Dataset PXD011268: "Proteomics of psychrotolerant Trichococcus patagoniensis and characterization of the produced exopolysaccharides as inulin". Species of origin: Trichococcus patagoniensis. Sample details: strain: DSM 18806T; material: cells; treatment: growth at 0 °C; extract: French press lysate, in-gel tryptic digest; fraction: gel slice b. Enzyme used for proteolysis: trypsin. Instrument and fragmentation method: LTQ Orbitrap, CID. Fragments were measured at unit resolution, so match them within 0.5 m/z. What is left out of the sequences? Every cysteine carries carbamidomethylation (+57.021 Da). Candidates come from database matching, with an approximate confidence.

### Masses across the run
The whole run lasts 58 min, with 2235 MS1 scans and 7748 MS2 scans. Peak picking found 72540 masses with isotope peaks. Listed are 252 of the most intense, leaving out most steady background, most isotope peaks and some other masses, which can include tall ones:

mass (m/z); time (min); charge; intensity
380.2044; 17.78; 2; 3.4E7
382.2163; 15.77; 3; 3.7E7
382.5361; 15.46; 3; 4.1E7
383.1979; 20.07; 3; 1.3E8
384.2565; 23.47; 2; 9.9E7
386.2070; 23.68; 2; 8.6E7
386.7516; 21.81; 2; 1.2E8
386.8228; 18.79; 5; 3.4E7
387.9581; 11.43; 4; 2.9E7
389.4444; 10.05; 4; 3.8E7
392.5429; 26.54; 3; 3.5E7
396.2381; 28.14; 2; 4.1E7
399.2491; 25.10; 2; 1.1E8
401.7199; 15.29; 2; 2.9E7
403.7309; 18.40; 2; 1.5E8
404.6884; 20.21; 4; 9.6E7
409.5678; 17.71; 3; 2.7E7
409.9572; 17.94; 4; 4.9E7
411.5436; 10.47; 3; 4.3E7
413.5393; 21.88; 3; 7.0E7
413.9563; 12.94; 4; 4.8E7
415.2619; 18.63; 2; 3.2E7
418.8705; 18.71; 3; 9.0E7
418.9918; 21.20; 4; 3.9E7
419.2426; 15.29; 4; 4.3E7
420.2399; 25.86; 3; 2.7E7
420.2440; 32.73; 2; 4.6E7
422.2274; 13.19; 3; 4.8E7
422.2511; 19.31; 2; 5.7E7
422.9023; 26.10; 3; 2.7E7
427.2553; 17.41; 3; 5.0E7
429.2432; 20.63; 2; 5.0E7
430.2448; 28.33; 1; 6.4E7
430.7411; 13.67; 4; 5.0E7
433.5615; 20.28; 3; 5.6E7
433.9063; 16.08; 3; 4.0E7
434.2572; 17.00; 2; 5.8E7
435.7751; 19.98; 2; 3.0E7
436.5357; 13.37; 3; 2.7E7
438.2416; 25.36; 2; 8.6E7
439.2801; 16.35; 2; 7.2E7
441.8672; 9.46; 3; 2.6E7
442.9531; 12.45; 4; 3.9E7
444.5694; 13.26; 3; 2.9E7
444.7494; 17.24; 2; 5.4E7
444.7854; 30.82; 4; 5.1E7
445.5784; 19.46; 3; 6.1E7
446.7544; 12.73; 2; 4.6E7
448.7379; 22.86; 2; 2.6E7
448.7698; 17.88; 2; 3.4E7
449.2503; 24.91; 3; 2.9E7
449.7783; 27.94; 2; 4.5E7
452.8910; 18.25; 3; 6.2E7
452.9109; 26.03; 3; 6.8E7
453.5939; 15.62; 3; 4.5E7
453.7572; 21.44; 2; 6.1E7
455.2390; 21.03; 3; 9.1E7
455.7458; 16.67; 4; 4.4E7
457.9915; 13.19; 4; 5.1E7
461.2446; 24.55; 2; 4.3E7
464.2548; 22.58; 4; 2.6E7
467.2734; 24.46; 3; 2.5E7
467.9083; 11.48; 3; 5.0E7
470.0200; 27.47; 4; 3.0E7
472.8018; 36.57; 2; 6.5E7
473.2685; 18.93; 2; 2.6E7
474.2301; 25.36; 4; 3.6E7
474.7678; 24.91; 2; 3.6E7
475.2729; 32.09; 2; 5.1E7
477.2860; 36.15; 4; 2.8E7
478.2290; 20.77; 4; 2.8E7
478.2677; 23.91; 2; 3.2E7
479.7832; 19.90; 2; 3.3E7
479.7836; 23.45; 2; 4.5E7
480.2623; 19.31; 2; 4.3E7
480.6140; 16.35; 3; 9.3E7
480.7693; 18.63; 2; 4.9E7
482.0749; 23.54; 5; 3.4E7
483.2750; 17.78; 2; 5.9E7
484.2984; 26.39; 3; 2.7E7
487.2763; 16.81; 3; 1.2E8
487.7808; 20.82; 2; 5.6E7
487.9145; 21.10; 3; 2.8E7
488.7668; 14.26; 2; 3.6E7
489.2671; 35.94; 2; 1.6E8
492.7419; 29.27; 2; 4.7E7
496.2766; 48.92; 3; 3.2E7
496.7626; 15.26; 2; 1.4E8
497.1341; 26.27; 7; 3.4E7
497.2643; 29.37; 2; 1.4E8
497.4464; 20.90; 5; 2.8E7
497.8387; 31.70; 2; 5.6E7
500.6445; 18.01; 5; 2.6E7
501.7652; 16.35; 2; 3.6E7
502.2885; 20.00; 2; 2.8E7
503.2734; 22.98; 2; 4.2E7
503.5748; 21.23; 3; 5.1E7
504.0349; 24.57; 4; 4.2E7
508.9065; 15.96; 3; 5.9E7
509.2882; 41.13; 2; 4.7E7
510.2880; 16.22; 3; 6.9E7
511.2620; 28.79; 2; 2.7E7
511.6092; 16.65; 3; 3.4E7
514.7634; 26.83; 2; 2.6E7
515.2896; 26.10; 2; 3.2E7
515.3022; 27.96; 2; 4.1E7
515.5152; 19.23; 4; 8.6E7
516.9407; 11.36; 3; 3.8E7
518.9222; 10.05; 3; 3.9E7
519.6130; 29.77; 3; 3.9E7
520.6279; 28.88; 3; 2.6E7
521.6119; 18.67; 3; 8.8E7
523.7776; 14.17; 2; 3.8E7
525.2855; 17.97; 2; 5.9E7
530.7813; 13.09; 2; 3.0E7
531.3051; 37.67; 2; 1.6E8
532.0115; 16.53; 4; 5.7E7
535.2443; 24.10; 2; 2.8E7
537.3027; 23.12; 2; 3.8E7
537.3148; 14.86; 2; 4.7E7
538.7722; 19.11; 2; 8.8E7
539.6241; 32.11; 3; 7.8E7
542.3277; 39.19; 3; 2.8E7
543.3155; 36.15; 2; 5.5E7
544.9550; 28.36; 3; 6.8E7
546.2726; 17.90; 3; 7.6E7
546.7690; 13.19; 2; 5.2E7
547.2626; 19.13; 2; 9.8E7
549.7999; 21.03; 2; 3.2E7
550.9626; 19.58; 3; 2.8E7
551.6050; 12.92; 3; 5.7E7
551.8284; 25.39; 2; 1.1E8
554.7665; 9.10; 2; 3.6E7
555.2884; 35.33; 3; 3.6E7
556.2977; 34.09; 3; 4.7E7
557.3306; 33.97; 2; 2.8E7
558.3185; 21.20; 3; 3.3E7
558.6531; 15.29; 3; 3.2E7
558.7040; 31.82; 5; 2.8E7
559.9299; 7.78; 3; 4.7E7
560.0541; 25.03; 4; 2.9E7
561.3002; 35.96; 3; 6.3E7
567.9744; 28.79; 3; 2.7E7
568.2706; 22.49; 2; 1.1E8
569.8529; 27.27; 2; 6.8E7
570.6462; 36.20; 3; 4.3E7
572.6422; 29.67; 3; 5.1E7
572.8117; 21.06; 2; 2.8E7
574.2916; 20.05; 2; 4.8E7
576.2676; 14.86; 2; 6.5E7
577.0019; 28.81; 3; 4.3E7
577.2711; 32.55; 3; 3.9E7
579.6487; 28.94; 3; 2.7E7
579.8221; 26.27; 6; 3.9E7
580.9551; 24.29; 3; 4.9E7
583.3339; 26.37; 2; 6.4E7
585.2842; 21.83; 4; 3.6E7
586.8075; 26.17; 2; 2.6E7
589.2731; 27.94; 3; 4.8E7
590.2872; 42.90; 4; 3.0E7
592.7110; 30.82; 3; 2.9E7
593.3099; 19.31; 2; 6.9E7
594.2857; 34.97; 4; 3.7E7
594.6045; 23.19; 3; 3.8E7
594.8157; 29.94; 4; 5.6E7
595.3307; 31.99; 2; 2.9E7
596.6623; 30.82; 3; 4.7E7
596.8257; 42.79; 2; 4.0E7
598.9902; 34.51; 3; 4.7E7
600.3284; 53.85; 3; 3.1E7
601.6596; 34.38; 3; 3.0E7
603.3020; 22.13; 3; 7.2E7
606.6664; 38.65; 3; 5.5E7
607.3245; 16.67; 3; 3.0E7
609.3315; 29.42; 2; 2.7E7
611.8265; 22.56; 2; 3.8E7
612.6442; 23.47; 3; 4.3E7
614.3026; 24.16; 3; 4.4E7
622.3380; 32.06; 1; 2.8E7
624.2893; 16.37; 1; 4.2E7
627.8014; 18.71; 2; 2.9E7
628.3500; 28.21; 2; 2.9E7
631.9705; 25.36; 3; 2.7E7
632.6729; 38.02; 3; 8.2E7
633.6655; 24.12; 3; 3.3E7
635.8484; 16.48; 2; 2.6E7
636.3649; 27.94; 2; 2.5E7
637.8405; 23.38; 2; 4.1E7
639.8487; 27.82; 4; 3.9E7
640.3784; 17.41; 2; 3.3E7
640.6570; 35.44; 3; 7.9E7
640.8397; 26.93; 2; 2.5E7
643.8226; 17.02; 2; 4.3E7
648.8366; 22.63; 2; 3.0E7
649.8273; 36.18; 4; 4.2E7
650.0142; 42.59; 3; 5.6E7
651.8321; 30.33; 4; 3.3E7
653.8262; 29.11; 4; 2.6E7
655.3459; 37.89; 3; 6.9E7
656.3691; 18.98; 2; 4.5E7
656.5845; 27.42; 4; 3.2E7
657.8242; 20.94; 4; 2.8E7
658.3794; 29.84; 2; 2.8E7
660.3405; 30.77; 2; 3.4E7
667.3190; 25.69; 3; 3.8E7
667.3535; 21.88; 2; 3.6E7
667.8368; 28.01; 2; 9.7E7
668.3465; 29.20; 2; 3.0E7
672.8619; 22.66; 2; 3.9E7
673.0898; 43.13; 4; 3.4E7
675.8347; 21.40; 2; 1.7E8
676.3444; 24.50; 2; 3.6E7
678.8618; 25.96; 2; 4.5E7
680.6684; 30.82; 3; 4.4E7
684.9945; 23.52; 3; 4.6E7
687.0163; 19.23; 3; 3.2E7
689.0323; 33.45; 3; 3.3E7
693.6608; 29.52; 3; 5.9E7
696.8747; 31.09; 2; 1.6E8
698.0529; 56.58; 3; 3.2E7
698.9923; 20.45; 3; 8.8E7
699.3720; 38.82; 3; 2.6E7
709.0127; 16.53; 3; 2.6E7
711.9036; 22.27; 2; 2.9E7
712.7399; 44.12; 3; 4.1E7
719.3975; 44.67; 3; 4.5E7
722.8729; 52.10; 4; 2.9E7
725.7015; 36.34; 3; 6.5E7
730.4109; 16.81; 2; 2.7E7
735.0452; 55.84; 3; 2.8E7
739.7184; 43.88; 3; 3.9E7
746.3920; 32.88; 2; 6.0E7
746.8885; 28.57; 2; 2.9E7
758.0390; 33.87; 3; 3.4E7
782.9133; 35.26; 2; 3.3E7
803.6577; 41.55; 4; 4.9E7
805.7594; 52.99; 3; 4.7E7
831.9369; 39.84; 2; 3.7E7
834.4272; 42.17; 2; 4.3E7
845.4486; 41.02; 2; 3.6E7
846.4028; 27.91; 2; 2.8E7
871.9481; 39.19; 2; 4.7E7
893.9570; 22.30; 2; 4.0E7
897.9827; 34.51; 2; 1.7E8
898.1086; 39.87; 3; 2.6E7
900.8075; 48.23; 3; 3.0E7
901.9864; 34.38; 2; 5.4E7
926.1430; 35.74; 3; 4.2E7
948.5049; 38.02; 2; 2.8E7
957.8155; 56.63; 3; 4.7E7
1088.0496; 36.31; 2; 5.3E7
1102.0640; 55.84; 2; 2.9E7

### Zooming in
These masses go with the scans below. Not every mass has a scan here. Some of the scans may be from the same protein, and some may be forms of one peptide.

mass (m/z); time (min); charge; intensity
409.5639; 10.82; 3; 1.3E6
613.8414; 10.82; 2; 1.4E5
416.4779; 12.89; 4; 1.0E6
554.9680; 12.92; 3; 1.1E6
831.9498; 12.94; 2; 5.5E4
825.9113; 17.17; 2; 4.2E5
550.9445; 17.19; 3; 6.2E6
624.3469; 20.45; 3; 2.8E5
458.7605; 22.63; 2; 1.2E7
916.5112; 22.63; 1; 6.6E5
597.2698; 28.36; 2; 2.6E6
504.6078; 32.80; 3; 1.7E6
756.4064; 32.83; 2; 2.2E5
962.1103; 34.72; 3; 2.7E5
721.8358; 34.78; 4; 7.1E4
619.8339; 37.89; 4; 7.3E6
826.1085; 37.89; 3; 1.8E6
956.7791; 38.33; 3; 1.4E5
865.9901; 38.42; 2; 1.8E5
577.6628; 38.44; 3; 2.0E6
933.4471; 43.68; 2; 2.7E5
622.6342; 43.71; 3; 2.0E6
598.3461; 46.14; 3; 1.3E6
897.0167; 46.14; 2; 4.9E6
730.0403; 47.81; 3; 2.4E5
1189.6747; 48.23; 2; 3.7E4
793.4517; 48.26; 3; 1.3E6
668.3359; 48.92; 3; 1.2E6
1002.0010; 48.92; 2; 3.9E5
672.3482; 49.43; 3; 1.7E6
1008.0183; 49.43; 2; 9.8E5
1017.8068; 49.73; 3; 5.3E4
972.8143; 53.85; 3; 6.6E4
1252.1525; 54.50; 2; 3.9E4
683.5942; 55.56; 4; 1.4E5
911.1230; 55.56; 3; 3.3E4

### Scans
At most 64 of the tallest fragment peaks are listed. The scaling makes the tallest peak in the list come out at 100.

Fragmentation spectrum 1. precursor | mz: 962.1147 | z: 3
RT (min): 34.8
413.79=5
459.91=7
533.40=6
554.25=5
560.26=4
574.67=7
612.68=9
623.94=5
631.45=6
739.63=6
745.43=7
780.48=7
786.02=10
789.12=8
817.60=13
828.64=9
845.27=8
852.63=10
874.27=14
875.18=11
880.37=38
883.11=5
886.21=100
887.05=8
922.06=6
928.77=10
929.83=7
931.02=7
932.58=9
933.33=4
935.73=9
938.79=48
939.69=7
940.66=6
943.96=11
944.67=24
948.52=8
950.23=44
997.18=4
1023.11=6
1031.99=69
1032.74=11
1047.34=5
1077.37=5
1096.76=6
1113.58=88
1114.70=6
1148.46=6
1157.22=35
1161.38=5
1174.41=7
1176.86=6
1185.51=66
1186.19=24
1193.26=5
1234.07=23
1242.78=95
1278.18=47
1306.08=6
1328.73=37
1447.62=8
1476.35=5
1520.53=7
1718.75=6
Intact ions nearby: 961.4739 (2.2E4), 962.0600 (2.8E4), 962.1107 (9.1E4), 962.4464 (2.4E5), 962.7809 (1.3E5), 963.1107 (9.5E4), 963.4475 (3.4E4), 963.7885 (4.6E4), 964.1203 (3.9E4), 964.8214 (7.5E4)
Labelled peaks:
459.91  y7²⁺
1447.62  y11
789.12  y12²⁺ +E
817.60  y13²⁺ +G
874.27  y14²⁺ +N
938.79  y15²⁺ +E
1031.99  y16²⁺ +W
1113.58  y17²⁺ +Y
1157.22  y18²⁺ +S
1185.51  y19²⁺ +G
1242.78  y20²⁺ +N
1278.18  y21²⁺ +A
852.63  y21³⁺
1328.73  y22²⁺ +T
886.21  y22³⁺
933.33  b16²⁺
1023.11  y16-H2O²⁺
554.25  b6-H2O
1718.75  b15-H2O
Top candidate: EVTANGSYWENGEWIETEPM[+15.9949]EIKR
Assignment confidence: very high, 99%

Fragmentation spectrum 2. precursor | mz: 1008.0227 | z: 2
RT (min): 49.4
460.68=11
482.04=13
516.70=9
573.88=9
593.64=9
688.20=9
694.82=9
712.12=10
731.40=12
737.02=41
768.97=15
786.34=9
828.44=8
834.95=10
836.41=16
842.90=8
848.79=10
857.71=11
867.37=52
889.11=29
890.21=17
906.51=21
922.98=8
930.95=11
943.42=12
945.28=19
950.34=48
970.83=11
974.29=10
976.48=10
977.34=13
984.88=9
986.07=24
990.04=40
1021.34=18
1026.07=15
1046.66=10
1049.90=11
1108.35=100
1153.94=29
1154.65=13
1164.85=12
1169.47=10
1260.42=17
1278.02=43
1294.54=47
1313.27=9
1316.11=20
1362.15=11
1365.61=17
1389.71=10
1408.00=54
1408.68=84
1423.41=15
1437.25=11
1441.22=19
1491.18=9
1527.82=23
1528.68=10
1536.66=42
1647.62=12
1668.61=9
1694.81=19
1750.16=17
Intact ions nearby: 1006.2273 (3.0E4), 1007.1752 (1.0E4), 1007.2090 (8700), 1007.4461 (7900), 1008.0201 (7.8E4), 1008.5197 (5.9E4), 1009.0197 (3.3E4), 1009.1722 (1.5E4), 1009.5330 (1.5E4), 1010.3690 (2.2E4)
Labelled peaks:
737.02  y6
836.41  y7 +V
950.34  y8 +N
1021.34  y9 +A
1108.35  y10 +S
1294.54  y11 +W
1408.68  y12 +N
1536.66  y13 +Q
768.97  y13²⁺
1668.61  b14
889.11  b7-H2O
977.34  b8-NH3
1260.42  b11-H2O
1423.41  b12-H2O
Top candidate: YTTIQNWSANVYNLVTK
Assignment confidence: very high, 99%

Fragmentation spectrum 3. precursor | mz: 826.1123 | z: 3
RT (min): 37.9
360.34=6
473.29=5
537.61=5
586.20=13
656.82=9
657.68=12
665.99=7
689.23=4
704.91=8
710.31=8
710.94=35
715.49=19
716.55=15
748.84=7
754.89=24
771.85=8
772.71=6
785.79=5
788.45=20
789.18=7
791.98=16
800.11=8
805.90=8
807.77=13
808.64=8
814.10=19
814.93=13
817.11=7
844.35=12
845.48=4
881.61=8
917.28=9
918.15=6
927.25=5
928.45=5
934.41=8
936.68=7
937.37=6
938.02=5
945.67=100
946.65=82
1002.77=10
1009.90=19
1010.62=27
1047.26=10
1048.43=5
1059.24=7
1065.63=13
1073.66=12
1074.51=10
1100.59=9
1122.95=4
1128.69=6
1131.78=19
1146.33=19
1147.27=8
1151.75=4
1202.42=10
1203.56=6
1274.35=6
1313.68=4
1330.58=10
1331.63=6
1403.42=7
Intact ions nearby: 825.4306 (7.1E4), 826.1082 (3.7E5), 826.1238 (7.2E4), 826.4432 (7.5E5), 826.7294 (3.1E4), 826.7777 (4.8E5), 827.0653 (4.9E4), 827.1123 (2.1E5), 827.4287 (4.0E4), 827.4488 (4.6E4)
Labelled peaks:
844.35  y7
1073.66  y9 +KT
1202.42  y10 +E
1330.58  y11 +Q
665.99  y11²⁺
771.85  y13²⁺ +LV
1009.90  y17²⁺
1131.78  y19²⁺ +DQ
754.89  y19³⁺
934.41  b8
1047.26  b9 +L
1146.33  b10 +V
1403.42  b12 +QE
817.11  b14²⁺ +KT
881.61  b15²⁺ +E
1002.77  b17²⁺ +EL
1059.24  b18²⁺ +L
1151.75  b20²⁺ +NA
656.82  y11-H2O²⁺
789.18  b7-NH3
807.77  b14-H2O²⁺
586.20  y5 or b5
715.49  y12²⁺ or y6
788.45  y20³⁺ or b7-H2O
917.28  b8-NH3 or y15²⁺
845.48  y7 13C
1048.43  b9 13C
1147.27  b10 13C
1203.56  y10 13C
1331.63  y11 13C
Top candidate: LTDQKGYQLVQEKTEELLNAR
Assignment confidence: very high, 99%

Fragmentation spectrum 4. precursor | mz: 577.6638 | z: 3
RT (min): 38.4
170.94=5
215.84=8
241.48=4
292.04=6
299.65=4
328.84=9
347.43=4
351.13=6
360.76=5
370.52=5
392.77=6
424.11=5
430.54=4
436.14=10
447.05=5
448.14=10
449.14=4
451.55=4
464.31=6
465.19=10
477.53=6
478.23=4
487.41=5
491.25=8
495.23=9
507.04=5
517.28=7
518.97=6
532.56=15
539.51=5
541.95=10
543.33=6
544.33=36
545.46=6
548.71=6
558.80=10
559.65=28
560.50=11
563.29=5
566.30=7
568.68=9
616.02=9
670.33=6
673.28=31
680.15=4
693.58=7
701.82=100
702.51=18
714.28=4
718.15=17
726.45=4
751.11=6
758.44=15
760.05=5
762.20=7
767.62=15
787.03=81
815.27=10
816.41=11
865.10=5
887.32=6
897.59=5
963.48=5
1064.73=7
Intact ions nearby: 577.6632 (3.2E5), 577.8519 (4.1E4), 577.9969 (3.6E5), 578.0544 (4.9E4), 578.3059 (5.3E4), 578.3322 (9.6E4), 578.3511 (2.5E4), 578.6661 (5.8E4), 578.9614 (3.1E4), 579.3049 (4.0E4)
Labelled peaks:
566.30  y10²⁺
673.28  y12²⁺ +DV
701.82  y13²⁺ +G
758.44  y14²⁺ +L
787.03  y15²⁺ +G
815.27  y16²⁺ +G
544.33  y16³⁺
215.84  b3 +TGG
328.84  b4 +L
616.02  y5 or y11²⁺
Top candidate: TGGLGDVAYALPKELVK
Assignment confidence: very high, 99%

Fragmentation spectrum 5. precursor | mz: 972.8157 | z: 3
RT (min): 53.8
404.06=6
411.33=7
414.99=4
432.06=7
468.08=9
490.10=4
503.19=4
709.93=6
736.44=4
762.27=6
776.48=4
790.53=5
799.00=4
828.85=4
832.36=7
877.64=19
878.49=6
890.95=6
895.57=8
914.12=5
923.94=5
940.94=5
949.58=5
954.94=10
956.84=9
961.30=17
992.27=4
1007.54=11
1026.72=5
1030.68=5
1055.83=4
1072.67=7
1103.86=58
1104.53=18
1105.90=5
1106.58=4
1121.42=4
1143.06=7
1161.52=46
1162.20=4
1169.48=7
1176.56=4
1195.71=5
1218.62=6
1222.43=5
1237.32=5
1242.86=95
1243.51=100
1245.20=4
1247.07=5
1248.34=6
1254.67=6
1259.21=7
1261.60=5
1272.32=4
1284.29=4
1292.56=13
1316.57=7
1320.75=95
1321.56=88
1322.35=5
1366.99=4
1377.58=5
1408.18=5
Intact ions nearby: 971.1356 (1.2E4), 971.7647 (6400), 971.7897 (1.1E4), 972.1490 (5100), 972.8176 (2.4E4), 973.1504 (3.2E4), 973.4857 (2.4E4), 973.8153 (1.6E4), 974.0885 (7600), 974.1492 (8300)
Labelled peaks:
503.19  y5
1030.68  y9
1161.52  y10 +M
1218.62  y11 +G
1103.86  y21²⁺
1243.51  y23²⁺ +YD
1292.56  y24²⁺ +V
1320.75  y25²⁺ +G
432.06  b4
1106.58  b10
Top candidate: FQGVYDPSVLTSVFGTGMNIYHEAGVK
Assignment confidence: high, 90%

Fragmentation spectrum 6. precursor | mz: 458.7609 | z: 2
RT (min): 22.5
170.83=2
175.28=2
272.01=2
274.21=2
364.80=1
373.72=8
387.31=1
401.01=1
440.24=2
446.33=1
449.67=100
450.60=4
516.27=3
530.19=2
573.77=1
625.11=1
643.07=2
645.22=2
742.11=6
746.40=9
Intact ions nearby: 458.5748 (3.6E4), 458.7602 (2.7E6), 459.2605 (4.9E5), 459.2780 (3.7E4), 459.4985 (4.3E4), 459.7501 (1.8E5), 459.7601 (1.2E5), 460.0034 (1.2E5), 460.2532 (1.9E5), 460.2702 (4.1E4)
Labelled peaks:
516.27  y4
645.22  y5 +E
746.40  y6 +T
373.72  y6²⁺
530.19  b5
643.07  b6 +I
742.11  b7 +V
449.67  prec-H2O²⁺
Top candidate: GLTEEIVR
Assignment confidence: very high, 99%

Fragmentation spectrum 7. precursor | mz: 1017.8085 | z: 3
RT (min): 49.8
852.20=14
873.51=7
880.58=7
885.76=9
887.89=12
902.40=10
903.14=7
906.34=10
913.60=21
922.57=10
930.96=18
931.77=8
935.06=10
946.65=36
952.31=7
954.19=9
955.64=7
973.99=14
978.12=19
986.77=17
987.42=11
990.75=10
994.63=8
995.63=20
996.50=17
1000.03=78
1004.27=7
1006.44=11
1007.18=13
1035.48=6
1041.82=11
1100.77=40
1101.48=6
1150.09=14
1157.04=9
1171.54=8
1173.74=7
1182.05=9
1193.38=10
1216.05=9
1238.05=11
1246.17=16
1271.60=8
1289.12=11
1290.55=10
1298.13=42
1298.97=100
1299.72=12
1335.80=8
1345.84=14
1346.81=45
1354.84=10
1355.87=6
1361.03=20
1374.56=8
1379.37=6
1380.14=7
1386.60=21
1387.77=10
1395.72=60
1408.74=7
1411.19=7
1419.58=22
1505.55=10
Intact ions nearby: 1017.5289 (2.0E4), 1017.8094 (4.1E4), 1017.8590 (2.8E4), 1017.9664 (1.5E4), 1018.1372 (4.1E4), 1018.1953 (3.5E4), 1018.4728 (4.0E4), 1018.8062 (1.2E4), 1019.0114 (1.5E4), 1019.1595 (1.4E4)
Labelled peaks:
852.20  y7
1006.44  y17²⁺
1216.05  y20²⁺ +FSW
1100.77  b19²⁺
1182.05  b20²⁺ +Y
1246.17  b21²⁺ +Q
1395.72  b24²⁺ or b12
Top candidate: EAMSSDFSWKEPAKDYLDVYQSLVNE
Assignment confidence: high, 90%

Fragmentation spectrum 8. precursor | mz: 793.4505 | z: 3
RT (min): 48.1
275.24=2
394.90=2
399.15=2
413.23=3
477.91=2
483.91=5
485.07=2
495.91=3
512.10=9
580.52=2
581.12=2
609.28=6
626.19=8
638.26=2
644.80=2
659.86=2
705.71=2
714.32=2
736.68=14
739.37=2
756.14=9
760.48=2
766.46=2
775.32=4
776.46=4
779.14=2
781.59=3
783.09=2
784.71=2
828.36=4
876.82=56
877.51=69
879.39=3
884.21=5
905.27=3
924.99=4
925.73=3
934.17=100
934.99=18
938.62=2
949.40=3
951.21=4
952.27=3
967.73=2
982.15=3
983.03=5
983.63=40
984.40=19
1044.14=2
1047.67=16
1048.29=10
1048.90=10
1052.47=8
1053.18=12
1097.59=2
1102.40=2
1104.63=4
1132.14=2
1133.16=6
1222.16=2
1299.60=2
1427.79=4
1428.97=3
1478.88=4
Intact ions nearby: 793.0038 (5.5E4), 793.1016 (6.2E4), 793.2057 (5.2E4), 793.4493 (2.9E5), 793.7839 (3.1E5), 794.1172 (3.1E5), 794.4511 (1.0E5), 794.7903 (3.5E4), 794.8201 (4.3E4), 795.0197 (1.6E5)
Labelled peaks:
275.24  y2 +QK
760.48  y6
1427.79  y13
714.32  y13²⁺
828.36  y15²⁺ +DI
876.82  y16²⁺ +P
934.17  y17²⁺ +N
983.63  y18²⁺ +V
1047.67  y19²⁺ +E
736.68  y20³⁺ +L
1133.16  y21²⁺ +G
756.14  y21³⁺
413.23  b4
512.10  b5 +V
626.19  b6 +N
781.59  b15²⁺
1052.47  b20²⁺
1428.97  y13 13C
Top candidate: LGLEVNPDIPLITSVGRLTDQK
Assignment confidence: very high, 99%

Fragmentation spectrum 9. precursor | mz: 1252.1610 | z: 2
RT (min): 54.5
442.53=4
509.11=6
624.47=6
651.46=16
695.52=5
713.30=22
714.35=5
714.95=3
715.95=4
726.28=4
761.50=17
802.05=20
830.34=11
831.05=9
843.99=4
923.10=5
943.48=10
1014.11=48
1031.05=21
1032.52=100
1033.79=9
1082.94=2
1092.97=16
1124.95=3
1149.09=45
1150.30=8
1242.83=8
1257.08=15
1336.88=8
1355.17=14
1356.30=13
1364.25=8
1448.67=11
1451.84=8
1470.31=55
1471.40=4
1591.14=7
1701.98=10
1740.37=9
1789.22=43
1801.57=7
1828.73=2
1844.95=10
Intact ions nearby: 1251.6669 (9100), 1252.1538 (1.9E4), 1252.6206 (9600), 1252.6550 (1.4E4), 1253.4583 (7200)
Labelled peaks: none made
Top candidate: unidentified

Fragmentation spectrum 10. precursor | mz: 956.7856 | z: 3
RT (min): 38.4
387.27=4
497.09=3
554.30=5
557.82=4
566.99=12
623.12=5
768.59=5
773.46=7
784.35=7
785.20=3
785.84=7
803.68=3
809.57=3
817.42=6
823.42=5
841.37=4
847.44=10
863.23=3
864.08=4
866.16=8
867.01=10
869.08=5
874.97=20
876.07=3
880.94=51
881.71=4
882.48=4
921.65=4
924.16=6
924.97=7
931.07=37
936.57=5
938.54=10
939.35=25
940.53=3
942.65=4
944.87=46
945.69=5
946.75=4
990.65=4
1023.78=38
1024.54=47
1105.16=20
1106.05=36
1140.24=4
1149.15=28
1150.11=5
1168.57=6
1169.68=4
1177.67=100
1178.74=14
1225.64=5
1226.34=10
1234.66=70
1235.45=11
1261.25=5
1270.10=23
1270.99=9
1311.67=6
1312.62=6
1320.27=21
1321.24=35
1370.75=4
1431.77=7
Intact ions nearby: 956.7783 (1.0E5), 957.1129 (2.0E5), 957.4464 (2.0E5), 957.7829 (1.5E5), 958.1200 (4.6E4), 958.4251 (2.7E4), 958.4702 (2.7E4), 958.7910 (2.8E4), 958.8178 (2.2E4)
Compared with scan 1, this peptide measures about 15.99 Da lighter. Moved by the same mass, divided by the ion's charge: scan 1's y11 to 1431.77, y13²⁺ to 809.57, y15²⁺ to 931.07, y16²⁺ to 1023.78, y18²⁺ to 1149.15.
Labelled peaks:
773.46  y6
387.27  y6²⁺
566.99  y9²⁺ +ETE
1431.77  y11 +WI
809.57  y13²⁺ +GE
931.07  y15²⁺ +EN
1023.78  y16²⁺ +W
1149.15  y18²⁺ +SY
1177.67  y19²⁺ +G
1234.66  y20²⁺ +N
1270.10  y21²⁺ +A
847.44  y21³⁺
880.94  y22³⁺ +T
869.08  b15²⁺
874.97  y22-H2O³⁺
554.30  b6-H2O
Top candidate: EVTANGSYWENGEWIETEPMEIKR
Assignment confidence: very high, 99%

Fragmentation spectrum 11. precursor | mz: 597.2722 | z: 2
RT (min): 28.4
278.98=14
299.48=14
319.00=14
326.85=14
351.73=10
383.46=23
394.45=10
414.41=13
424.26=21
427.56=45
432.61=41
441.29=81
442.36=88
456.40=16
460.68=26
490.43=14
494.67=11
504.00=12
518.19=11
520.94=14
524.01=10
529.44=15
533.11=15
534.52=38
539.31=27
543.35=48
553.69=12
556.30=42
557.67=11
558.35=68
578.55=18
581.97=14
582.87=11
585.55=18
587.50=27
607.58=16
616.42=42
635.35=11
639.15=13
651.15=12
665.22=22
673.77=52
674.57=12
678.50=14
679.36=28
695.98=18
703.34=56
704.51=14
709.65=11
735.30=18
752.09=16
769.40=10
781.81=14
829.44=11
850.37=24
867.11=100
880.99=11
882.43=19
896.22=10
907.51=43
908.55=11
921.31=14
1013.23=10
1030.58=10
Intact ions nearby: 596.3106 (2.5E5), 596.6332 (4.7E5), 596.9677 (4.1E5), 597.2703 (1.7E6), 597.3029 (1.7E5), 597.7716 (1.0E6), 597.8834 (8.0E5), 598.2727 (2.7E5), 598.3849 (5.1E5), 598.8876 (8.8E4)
Labelled peaks:
539.31  y4
1030.58  y8
442.36  b3 +YYD
556.30  b4 +N
769.40  b6 +VN
424.26  b3-H2O
Top candidate: YYDNVNFMK
Assignment confidence: very high, 99%

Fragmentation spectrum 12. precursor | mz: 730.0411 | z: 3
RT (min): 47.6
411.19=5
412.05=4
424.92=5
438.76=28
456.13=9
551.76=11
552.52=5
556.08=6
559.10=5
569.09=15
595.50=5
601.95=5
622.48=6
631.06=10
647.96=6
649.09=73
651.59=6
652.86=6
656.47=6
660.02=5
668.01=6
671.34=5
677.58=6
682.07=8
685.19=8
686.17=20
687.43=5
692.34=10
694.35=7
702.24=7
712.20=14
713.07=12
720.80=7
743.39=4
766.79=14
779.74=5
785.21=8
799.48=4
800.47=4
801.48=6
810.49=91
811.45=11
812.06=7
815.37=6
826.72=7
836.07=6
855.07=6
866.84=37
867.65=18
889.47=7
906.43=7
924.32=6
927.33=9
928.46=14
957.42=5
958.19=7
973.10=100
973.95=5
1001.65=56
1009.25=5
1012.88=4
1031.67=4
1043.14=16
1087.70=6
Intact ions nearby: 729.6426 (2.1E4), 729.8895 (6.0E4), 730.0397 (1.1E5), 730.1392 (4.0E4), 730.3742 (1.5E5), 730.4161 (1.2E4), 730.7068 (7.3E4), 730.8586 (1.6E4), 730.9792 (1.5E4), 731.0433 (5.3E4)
Labelled peaks:
686.17  y5
928.46  y7 +EI
1043.14  y8 +D
766.79  y12²⁺
810.49  y13²⁺ +S
866.84  y14²⁺ +L
924.32  y15²⁺ +D
973.10  y16²⁺ +P
649.09  y16³⁺
1001.65  y17²⁺ +G
456.13  b4
569.09  b5 +L
631.06  b11²⁺
957.42  b16²⁺
Top candidate: WGPDLSTLKFDEITYFQK
Assignment confidence: very high, 99%

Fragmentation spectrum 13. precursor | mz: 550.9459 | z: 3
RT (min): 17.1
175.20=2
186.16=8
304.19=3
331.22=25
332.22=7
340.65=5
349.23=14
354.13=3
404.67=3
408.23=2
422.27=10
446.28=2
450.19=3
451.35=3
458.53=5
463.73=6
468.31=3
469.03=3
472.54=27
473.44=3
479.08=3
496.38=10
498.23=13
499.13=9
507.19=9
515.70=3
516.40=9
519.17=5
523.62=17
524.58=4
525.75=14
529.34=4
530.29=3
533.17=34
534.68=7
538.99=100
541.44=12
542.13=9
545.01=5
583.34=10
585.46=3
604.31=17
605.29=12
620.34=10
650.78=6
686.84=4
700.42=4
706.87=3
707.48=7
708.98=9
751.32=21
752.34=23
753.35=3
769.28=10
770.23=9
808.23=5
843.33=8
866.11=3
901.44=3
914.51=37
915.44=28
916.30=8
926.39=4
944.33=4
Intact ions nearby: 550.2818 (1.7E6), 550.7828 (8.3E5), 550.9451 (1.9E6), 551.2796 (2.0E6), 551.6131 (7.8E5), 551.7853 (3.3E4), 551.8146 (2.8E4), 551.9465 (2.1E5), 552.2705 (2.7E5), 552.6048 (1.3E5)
Labelled peaks:
446.28  y4
533.17  y5 +S
620.34  y6 +S
707.48  y7 +S
354.13  y7²⁺
404.67  y8²⁺ +T
534.68  y10²⁺ +PY
752.34  y14²⁺
583.34  b5
843.33  b7 +PY
422.27  b7²⁺
944.33  b8 +T
472.54  b8²⁺
516.40  b9²⁺ +S
525.75  y10-H2O²⁺
926.39  b8-H2O
507.19  b9-H2O²⁺
Top candidate: M[+15.9949]IHNAPYTSSSIVSK
Assignment confidence: very high, 99%

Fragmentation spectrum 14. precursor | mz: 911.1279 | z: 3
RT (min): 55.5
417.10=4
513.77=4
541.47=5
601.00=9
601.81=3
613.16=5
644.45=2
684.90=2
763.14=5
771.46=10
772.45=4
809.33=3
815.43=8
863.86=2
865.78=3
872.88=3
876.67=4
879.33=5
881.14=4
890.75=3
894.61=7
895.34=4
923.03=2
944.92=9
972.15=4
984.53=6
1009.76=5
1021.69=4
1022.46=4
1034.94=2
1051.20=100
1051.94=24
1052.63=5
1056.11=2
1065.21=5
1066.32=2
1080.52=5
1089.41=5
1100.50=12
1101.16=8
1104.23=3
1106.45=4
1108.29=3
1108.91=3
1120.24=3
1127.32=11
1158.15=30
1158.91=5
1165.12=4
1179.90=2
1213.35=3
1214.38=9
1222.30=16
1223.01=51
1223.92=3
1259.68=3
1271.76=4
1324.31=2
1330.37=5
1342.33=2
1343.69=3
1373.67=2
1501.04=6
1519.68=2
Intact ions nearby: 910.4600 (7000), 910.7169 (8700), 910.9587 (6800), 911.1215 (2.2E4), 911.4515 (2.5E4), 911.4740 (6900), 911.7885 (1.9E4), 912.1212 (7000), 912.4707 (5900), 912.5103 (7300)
Labelled peaks:
601.00  y5
771.46  y7 +GI
944.92  y16²⁺
1051.20  y18²⁺ +PD
1100.50  y19²⁺ +V
1158.15  y20²⁺ +D
1223.01  y21²⁺ +E
417.10  b3 +TWE
1214.38  b21²⁺ or y21-NH3²⁺
601.81  y5 13C
772.45  y7 13C
Top candidate: TWEDVPDEIKETFEKIGIPEAER
Assignment confidence: very high, 99%

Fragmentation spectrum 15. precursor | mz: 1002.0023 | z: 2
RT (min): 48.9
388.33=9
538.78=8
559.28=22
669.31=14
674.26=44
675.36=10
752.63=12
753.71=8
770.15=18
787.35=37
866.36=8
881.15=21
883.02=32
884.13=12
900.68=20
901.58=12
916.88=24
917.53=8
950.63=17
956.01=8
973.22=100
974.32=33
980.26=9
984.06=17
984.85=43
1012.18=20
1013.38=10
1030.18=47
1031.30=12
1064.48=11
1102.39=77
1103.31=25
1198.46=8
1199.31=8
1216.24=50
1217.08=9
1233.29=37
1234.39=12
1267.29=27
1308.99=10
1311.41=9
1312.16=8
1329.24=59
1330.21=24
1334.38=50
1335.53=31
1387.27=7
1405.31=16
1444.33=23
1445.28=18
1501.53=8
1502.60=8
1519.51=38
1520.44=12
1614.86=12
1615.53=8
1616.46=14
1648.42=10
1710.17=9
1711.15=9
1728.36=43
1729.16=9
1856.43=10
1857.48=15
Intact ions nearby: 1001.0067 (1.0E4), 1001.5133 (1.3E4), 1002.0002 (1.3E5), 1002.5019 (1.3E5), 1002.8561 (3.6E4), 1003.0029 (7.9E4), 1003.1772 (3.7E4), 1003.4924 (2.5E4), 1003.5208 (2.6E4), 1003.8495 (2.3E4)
Labelled peaks:
559.28  y6
674.26  y7 +D
787.35  y8 +I
973.22  y9 +W
1102.39  y10 +E
1233.29  y11 +M
1334.38  y12 +T
1405.31  y13 +A
1519.51  y14 +N
1648.42  y15 +E
881.15  y16²⁺ +L
916.88  y17²⁺ +A
669.31  b7
770.15  b8 +T
1030.18  b10 +ME
1216.24  b11 +W
1329.24  b12 +I
1444.33  b13 +D
1501.53  b14 +G
1615.53  b15 +N
1728.36  b16 +L
1856.43  b18 +GA
1387.27  y13-H2O
1012.18  b10-H2O
1198.46  b11-H2O
1311.41  b12-H2O
675.36  y7 13C
974.32  y9 13C
1013.38  b10-H2O 13C
1031.30  b10 13C
1103.31  y10 13C
1217.08  b11 13C
1234.39  y11 13C
1330.21  b12 13C
1335.53  y12 13C
1445.28  b13 13C
1520.44  y14 13C
1729.16  b16 13C
Top candidate: AVALENATMEWIDGNLGAK
Assignment confidence: very high, 99%

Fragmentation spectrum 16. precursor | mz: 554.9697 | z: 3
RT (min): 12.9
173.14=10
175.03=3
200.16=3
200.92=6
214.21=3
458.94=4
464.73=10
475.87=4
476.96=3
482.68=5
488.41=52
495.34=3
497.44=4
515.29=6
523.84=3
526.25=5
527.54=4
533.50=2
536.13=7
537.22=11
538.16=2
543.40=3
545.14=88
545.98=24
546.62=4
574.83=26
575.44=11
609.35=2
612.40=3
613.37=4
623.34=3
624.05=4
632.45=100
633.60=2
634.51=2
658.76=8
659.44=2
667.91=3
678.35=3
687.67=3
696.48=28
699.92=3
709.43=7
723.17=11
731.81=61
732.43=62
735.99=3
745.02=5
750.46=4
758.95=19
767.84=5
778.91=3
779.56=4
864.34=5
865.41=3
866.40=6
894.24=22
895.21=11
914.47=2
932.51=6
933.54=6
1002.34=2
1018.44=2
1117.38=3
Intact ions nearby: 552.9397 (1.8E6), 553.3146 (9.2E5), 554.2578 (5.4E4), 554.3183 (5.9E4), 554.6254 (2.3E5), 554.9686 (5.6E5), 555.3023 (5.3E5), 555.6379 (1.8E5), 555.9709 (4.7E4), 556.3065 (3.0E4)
Labelled peaks:
750.46  y6
864.34  y7 +N
574.83  y11²⁺
632.45  y12²⁺ +D
696.48  y13²⁺ +K
464.73  y13³⁺
731.81  y14²⁺ +A
488.41  y14³⁺
515.29  b5
709.43  b14²⁺
758.95  b15²⁺ +V
723.17  y14-H2O²⁺
173.14  a2
865.41  y7 13C
Top candidate: SIAKDGGAVNYRGQVK
Assignment confidence: very high, 99%

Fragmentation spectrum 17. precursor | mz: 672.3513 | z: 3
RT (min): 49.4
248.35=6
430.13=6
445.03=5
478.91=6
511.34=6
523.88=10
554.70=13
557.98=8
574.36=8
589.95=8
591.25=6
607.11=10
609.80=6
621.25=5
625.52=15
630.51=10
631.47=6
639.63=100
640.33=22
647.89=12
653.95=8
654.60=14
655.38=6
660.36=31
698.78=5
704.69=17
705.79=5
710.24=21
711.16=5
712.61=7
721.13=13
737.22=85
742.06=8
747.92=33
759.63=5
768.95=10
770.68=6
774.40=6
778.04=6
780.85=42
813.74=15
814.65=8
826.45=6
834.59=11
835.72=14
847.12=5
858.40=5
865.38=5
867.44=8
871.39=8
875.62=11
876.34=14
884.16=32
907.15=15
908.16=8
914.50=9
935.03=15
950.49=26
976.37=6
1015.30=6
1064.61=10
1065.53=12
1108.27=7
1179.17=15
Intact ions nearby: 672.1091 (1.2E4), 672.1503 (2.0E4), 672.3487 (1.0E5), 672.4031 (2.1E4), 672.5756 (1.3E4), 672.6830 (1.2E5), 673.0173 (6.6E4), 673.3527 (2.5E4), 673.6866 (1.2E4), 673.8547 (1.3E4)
The same neutral mass as scan 2, in a different charge state and at about the same time. Recurring here: scan 2's y6, y8, y10 and y13²⁺.
Labelled peaks:
574.36  y5
737.22  y6 +Y
950.49  y8 +NV
511.34  y9²⁺ +A
1108.27  y10 +S
554.70  y10²⁺
647.89  y11²⁺ +W
704.69  y12²⁺ +N
768.95  y13²⁺ +Q
876.34  y15²⁺ +TI
478.91  b4
607.11  b5 +Q
907.15  b7 +NW
1065.53  b9 +SA
1179.17  b10 +N
639.63  b11²⁺ +V
834.59  b14²⁺ +YNL
884.16  b15²⁺ +V
935.03  b16²⁺ +T
976.37  b8-H2O
589.95  b10²⁺ or b5-NH3
721.13  b6 or b12²⁺
908.16  b7 13C
Top candidate: YTTIQNWSANVYNLVTK
Assignment confidence: very high, 99%

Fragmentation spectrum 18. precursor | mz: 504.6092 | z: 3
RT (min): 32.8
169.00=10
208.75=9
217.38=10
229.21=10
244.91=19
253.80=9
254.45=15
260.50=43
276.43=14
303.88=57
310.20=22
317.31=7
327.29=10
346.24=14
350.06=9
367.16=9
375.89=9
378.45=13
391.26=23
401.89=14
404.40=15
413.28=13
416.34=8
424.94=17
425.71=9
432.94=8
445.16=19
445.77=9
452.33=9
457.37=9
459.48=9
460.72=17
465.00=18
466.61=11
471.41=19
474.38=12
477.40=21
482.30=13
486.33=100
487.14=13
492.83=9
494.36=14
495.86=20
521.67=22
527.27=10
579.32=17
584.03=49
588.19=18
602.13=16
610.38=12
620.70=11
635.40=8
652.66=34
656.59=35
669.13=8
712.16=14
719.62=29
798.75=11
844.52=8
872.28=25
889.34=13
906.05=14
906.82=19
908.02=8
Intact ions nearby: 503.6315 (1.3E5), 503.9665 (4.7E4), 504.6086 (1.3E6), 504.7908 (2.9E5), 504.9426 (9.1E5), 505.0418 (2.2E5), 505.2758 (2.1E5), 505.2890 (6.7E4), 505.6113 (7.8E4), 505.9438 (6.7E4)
Labelled peaks:
346.24  y3 +NGR
303.88  y5²⁺ +FL
656.59  y11²⁺
404.40  b7²⁺
584.03  b10²⁺ +VFL
669.13  b12²⁺ +NG
527.27  b9²⁺ or y9²⁺
Top candidate: VTMKYPSVFLNGR
Assignment confidence: high, 95%

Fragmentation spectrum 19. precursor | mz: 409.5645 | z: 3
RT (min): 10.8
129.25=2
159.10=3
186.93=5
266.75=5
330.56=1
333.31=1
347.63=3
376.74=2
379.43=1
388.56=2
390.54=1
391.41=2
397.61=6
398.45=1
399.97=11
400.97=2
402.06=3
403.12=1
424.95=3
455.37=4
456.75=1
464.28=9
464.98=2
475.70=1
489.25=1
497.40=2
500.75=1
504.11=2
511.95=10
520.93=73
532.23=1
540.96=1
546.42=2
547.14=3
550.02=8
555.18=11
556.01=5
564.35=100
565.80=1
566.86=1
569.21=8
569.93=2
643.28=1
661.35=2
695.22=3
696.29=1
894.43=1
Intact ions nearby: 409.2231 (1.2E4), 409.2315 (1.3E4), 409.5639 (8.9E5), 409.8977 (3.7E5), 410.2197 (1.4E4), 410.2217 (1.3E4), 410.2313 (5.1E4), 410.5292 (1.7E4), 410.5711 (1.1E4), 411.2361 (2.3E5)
Labelled peaks:
399.97  y7²⁺
464.28  y8²⁺ +E
520.93  y9²⁺ +L
347.63  y9³⁺
564.35  y10²⁺ +S
376.74  y10³⁺
186.93  b2 +VS
695.22  b6
455.37  y8-H2O²⁺
511.95  y9-H2O²⁺
555.18  y10-H2O²⁺
159.10  a2
696.29  b6 13C
Top candidate: VSLEHEAKVSK
Assignment confidence: very high, 99%

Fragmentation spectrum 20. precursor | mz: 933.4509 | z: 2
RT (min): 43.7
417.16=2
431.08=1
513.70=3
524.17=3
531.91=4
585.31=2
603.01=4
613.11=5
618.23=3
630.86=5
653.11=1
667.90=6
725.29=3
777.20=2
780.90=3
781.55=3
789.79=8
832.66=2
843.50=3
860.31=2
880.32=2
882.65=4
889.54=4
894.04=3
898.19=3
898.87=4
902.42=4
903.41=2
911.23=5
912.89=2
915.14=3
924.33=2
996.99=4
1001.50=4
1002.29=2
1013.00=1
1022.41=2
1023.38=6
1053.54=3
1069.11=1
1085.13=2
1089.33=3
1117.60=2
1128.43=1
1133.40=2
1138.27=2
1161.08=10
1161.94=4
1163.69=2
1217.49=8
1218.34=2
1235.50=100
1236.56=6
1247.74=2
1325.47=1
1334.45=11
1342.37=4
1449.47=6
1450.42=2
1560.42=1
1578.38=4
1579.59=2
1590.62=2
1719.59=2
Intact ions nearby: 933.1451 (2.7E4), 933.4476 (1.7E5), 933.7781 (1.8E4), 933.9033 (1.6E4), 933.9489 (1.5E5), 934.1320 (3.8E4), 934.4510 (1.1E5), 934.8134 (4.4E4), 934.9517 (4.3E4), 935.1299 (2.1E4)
Compared with scan 14, this peptide measures about 865.47 Da lighter. Shifted by that mass, divided by the ion's charge: scan 14's y18²⁺ to 618.23 (y10²⁺ here), y19²⁺ to 667.90 (y11²⁺ here), y20²⁺ to 725.29 (y12²⁺ here), y21²⁺ to 789.79 (y13²⁺ here).
Labelled peaks:
524.17  y4
653.11  y5 +E
1023.38  y8 +EIK
1235.50  y10 +PD
618.23  y10²⁺
1334.45  y11 +V
667.90  y11²⁺
1449.47  y12 +D
725.29  y12²⁺
1578.38  y13 +E
789.79  y13²⁺
882.65  y14²⁺ +W
531.91  b4
630.86  b5 +V
1085.13  b9
1342.37  b11 +KE
1590.62  b13 +TF
1719.59  b14 +E
1217.49  y10-H2O
613.11  b5-H2O
603.01  a5
1236.56  y10 13C
1450.42  y12 13C
Top candidate: TWEDVPDEIKETFEK
Assignment confidence: very high, 99%

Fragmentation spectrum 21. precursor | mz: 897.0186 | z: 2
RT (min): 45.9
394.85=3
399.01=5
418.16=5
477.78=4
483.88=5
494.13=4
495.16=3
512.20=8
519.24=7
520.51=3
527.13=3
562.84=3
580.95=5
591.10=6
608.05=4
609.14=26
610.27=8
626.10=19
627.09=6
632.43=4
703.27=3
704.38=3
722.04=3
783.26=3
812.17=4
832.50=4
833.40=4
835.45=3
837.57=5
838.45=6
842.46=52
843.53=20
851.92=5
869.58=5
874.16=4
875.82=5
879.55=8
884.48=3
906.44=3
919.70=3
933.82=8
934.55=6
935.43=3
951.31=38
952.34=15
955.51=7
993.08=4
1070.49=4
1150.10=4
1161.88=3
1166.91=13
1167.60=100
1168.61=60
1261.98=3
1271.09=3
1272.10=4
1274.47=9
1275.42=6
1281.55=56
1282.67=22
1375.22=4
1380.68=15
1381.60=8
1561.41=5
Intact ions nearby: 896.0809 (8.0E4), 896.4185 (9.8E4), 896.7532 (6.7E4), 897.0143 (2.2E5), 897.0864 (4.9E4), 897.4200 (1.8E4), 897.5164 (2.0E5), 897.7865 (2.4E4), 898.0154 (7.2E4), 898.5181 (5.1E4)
Against scan 8, the neutral mass is about 585.31 Da lighter. Recurring here: scan 8's b5 and b6. Moved by the same mass: scan 8's y13 to 842.46 (y8 here).
Labelled peaks:
418.16  y4
519.24  y5 +T
842.46  y8 +PLI
955.51  y9 +I
1070.49  y10 +D
1167.60  y11 +P
1281.55  y12 +N
1380.68  y13 +V
512.20  b5
626.10  b6 +N
838.45  b8 +PD
951.31  b9 +I
1274.47  b12 +PLI
494.13  b5-H2O
609.14  b6-NH3
610.27  b6-NH3 13C
627.09  b6 13C
843.53  y8 13C
952.34  b9 13C
1168.61  y11 13C
1275.42  b12 13C
1282.67  y12 13C
1381.60  y13 13C
Top candidate: LGLEVNPDIPLITSVGR
Assignment confidence: very high, 99%

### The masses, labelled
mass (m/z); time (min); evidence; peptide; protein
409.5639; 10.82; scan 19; VSLEHEAKVSK; Iron-regulated ABC transporter membrane component SufB (A0A2T5IIW4)
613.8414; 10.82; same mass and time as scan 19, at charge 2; VSLEHEAKVSK; Iron-regulated ABC transporter membrane component SufB (A0A2T5IIW4)
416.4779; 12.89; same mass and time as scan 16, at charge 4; SIAKDGGAVNYRGQVK; Iron-regulated ABC transporter membrane component SufB (A0A2T5IIW4)
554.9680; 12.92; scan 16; SIAKDGGAVNYRGQVK; Iron-regulated ABC transporter membrane component SufB (A0A2T5IIW4)
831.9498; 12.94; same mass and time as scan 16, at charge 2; SIAKDGGAVNYRGQVK; Iron-regulated ABC transporter membrane component SufB (A0A2T5IIW4)
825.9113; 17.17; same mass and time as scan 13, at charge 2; M[+15.9949]IHNAPYTSSSIVSK; Iron-regulated ABC transporter membrane component SufB (A0A2T5IIW4)
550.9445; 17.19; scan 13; M[+15.9949]IHNAPYTSSSIVSK; Iron-regulated ABC transporter membrane component SufB (A0A2T5IIW4)
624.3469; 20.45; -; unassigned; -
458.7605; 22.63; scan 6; GLTEEIVR; Iron-regulated ABC transporter membrane component SufB (A0A2T5IIW4)
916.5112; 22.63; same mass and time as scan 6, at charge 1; GLTEEIVR; Iron-regulated ABC transporter membrane component SufB (A0A2T5IIW4)
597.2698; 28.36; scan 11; YYDNVNFMK; glgA
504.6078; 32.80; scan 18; VTMKYPSVFLNGR; Iron-regulated ABC transporter membrane component SufB (A0A2T5IIW4)
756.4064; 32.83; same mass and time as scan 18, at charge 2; VTMKYPSVFLNGR; Iron-regulated ABC transporter membrane component SufB (A0A2T5IIW4)
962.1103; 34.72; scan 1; EVTANGSYWENGEWIETEPM[+15.9949]EIKR; Carboxynorspermidine dehydrogenase (A0A2T5IAU4)
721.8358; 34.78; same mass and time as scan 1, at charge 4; EVTANGSYWENGEWIETEPM[+15.9949]EIKR; Carboxynorspermidine dehydrogenase (A0A2T5IAU4)
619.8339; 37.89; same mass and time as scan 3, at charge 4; LTDQKGYQLVQEKTEELLNAR; glgA
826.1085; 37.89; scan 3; LTDQKGYQLVQEKTEELLNAR; glgA
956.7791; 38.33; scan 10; EVTANGSYWENGEWIETEPMEIKR; Carboxynorspermidine dehydrogenase (A0A2T5IAU4)
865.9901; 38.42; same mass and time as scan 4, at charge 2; TGGLGDVAYALPKELVK; glgA
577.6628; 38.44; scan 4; TGGLGDVAYALPKELVK; glgA
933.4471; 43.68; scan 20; TWEDVPDEIKETFEK; Iron-regulated ABC transporter membrane component SufB (A0A2T5IIW4)
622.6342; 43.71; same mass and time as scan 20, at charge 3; TWEDVPDEIKETFEK; Iron-regulated ABC transporter membrane component SufB (A0A2T5IIW4)
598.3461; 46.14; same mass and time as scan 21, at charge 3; LGLEVNPDIPLITSVGR; glgA
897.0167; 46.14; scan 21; LGLEVNPDIPLITSVGR; glgA
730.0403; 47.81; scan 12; WGPDLSTLKFDEITYFQK; Iron-regulated ABC transporter membrane component SufB (A0A2T5IIW4)
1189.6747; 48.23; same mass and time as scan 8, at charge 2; LGLEVNPDIPLITSVGRLTDQK; glgA
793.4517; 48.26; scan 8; LGLEVNPDIPLITSVGRLTDQK; glgA
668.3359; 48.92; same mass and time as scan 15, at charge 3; AVALENATMEWIDGNLGAK; Iron-regulated ABC transporter membrane component SufB (A0A2T5IIW4)
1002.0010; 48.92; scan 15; AVALENATMEWIDGNLGAK; Iron-regulated ABC transporter membrane component SufB (A0A2T5IIW4)
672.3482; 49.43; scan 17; YTTIQNWSANVYNLVTK; Iron-regulated ABC transporter membrane component SufB (A0A2T5IIW4)
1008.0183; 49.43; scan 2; YTTIQNWSANVYNLVTK; Iron-regulated ABC transporter membrane component SufB (A0A2T5IIW4)
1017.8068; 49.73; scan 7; EAMSSDFSWKEPAKDYLDVYQSLVNE; glgA
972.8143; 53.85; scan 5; FQGVYDPSVLTSVFGTGMNIYHEAGVK; glgA
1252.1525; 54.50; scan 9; unassigned; -
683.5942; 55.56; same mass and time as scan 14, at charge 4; TWEDVPDEIKETFEKIGIPEAER; Iron-regulated ABC transporter membrane component SufB (A0A2T5IIW4)
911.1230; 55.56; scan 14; TWEDVPDEIKETFEKIGIPEAER; Iron-regulated ABC transporter membrane component SufB (A0A2T5IIW4)

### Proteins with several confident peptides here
- Scans 2, 6, 12, 13, 14, 15, 16, 17, 18, 19 and 20: 10 peptides of Iron-regulated ABC transporter membrane component SufB (C8U37_11210, A0A2T5IIW4). These scans cover residues 27-34, 65-82, 90-112, 257-273, 275-306, 330-360 and 398-408 of its 464 residues.
- Scans 3, 4, 5, 7, 8, 11 and 21: 7 peptides of Glycogen synthase (glgA, A0A2T5IN53). These scans cover residues 16-32, 167-202, 285-322 and 454-479 of its 479 residues.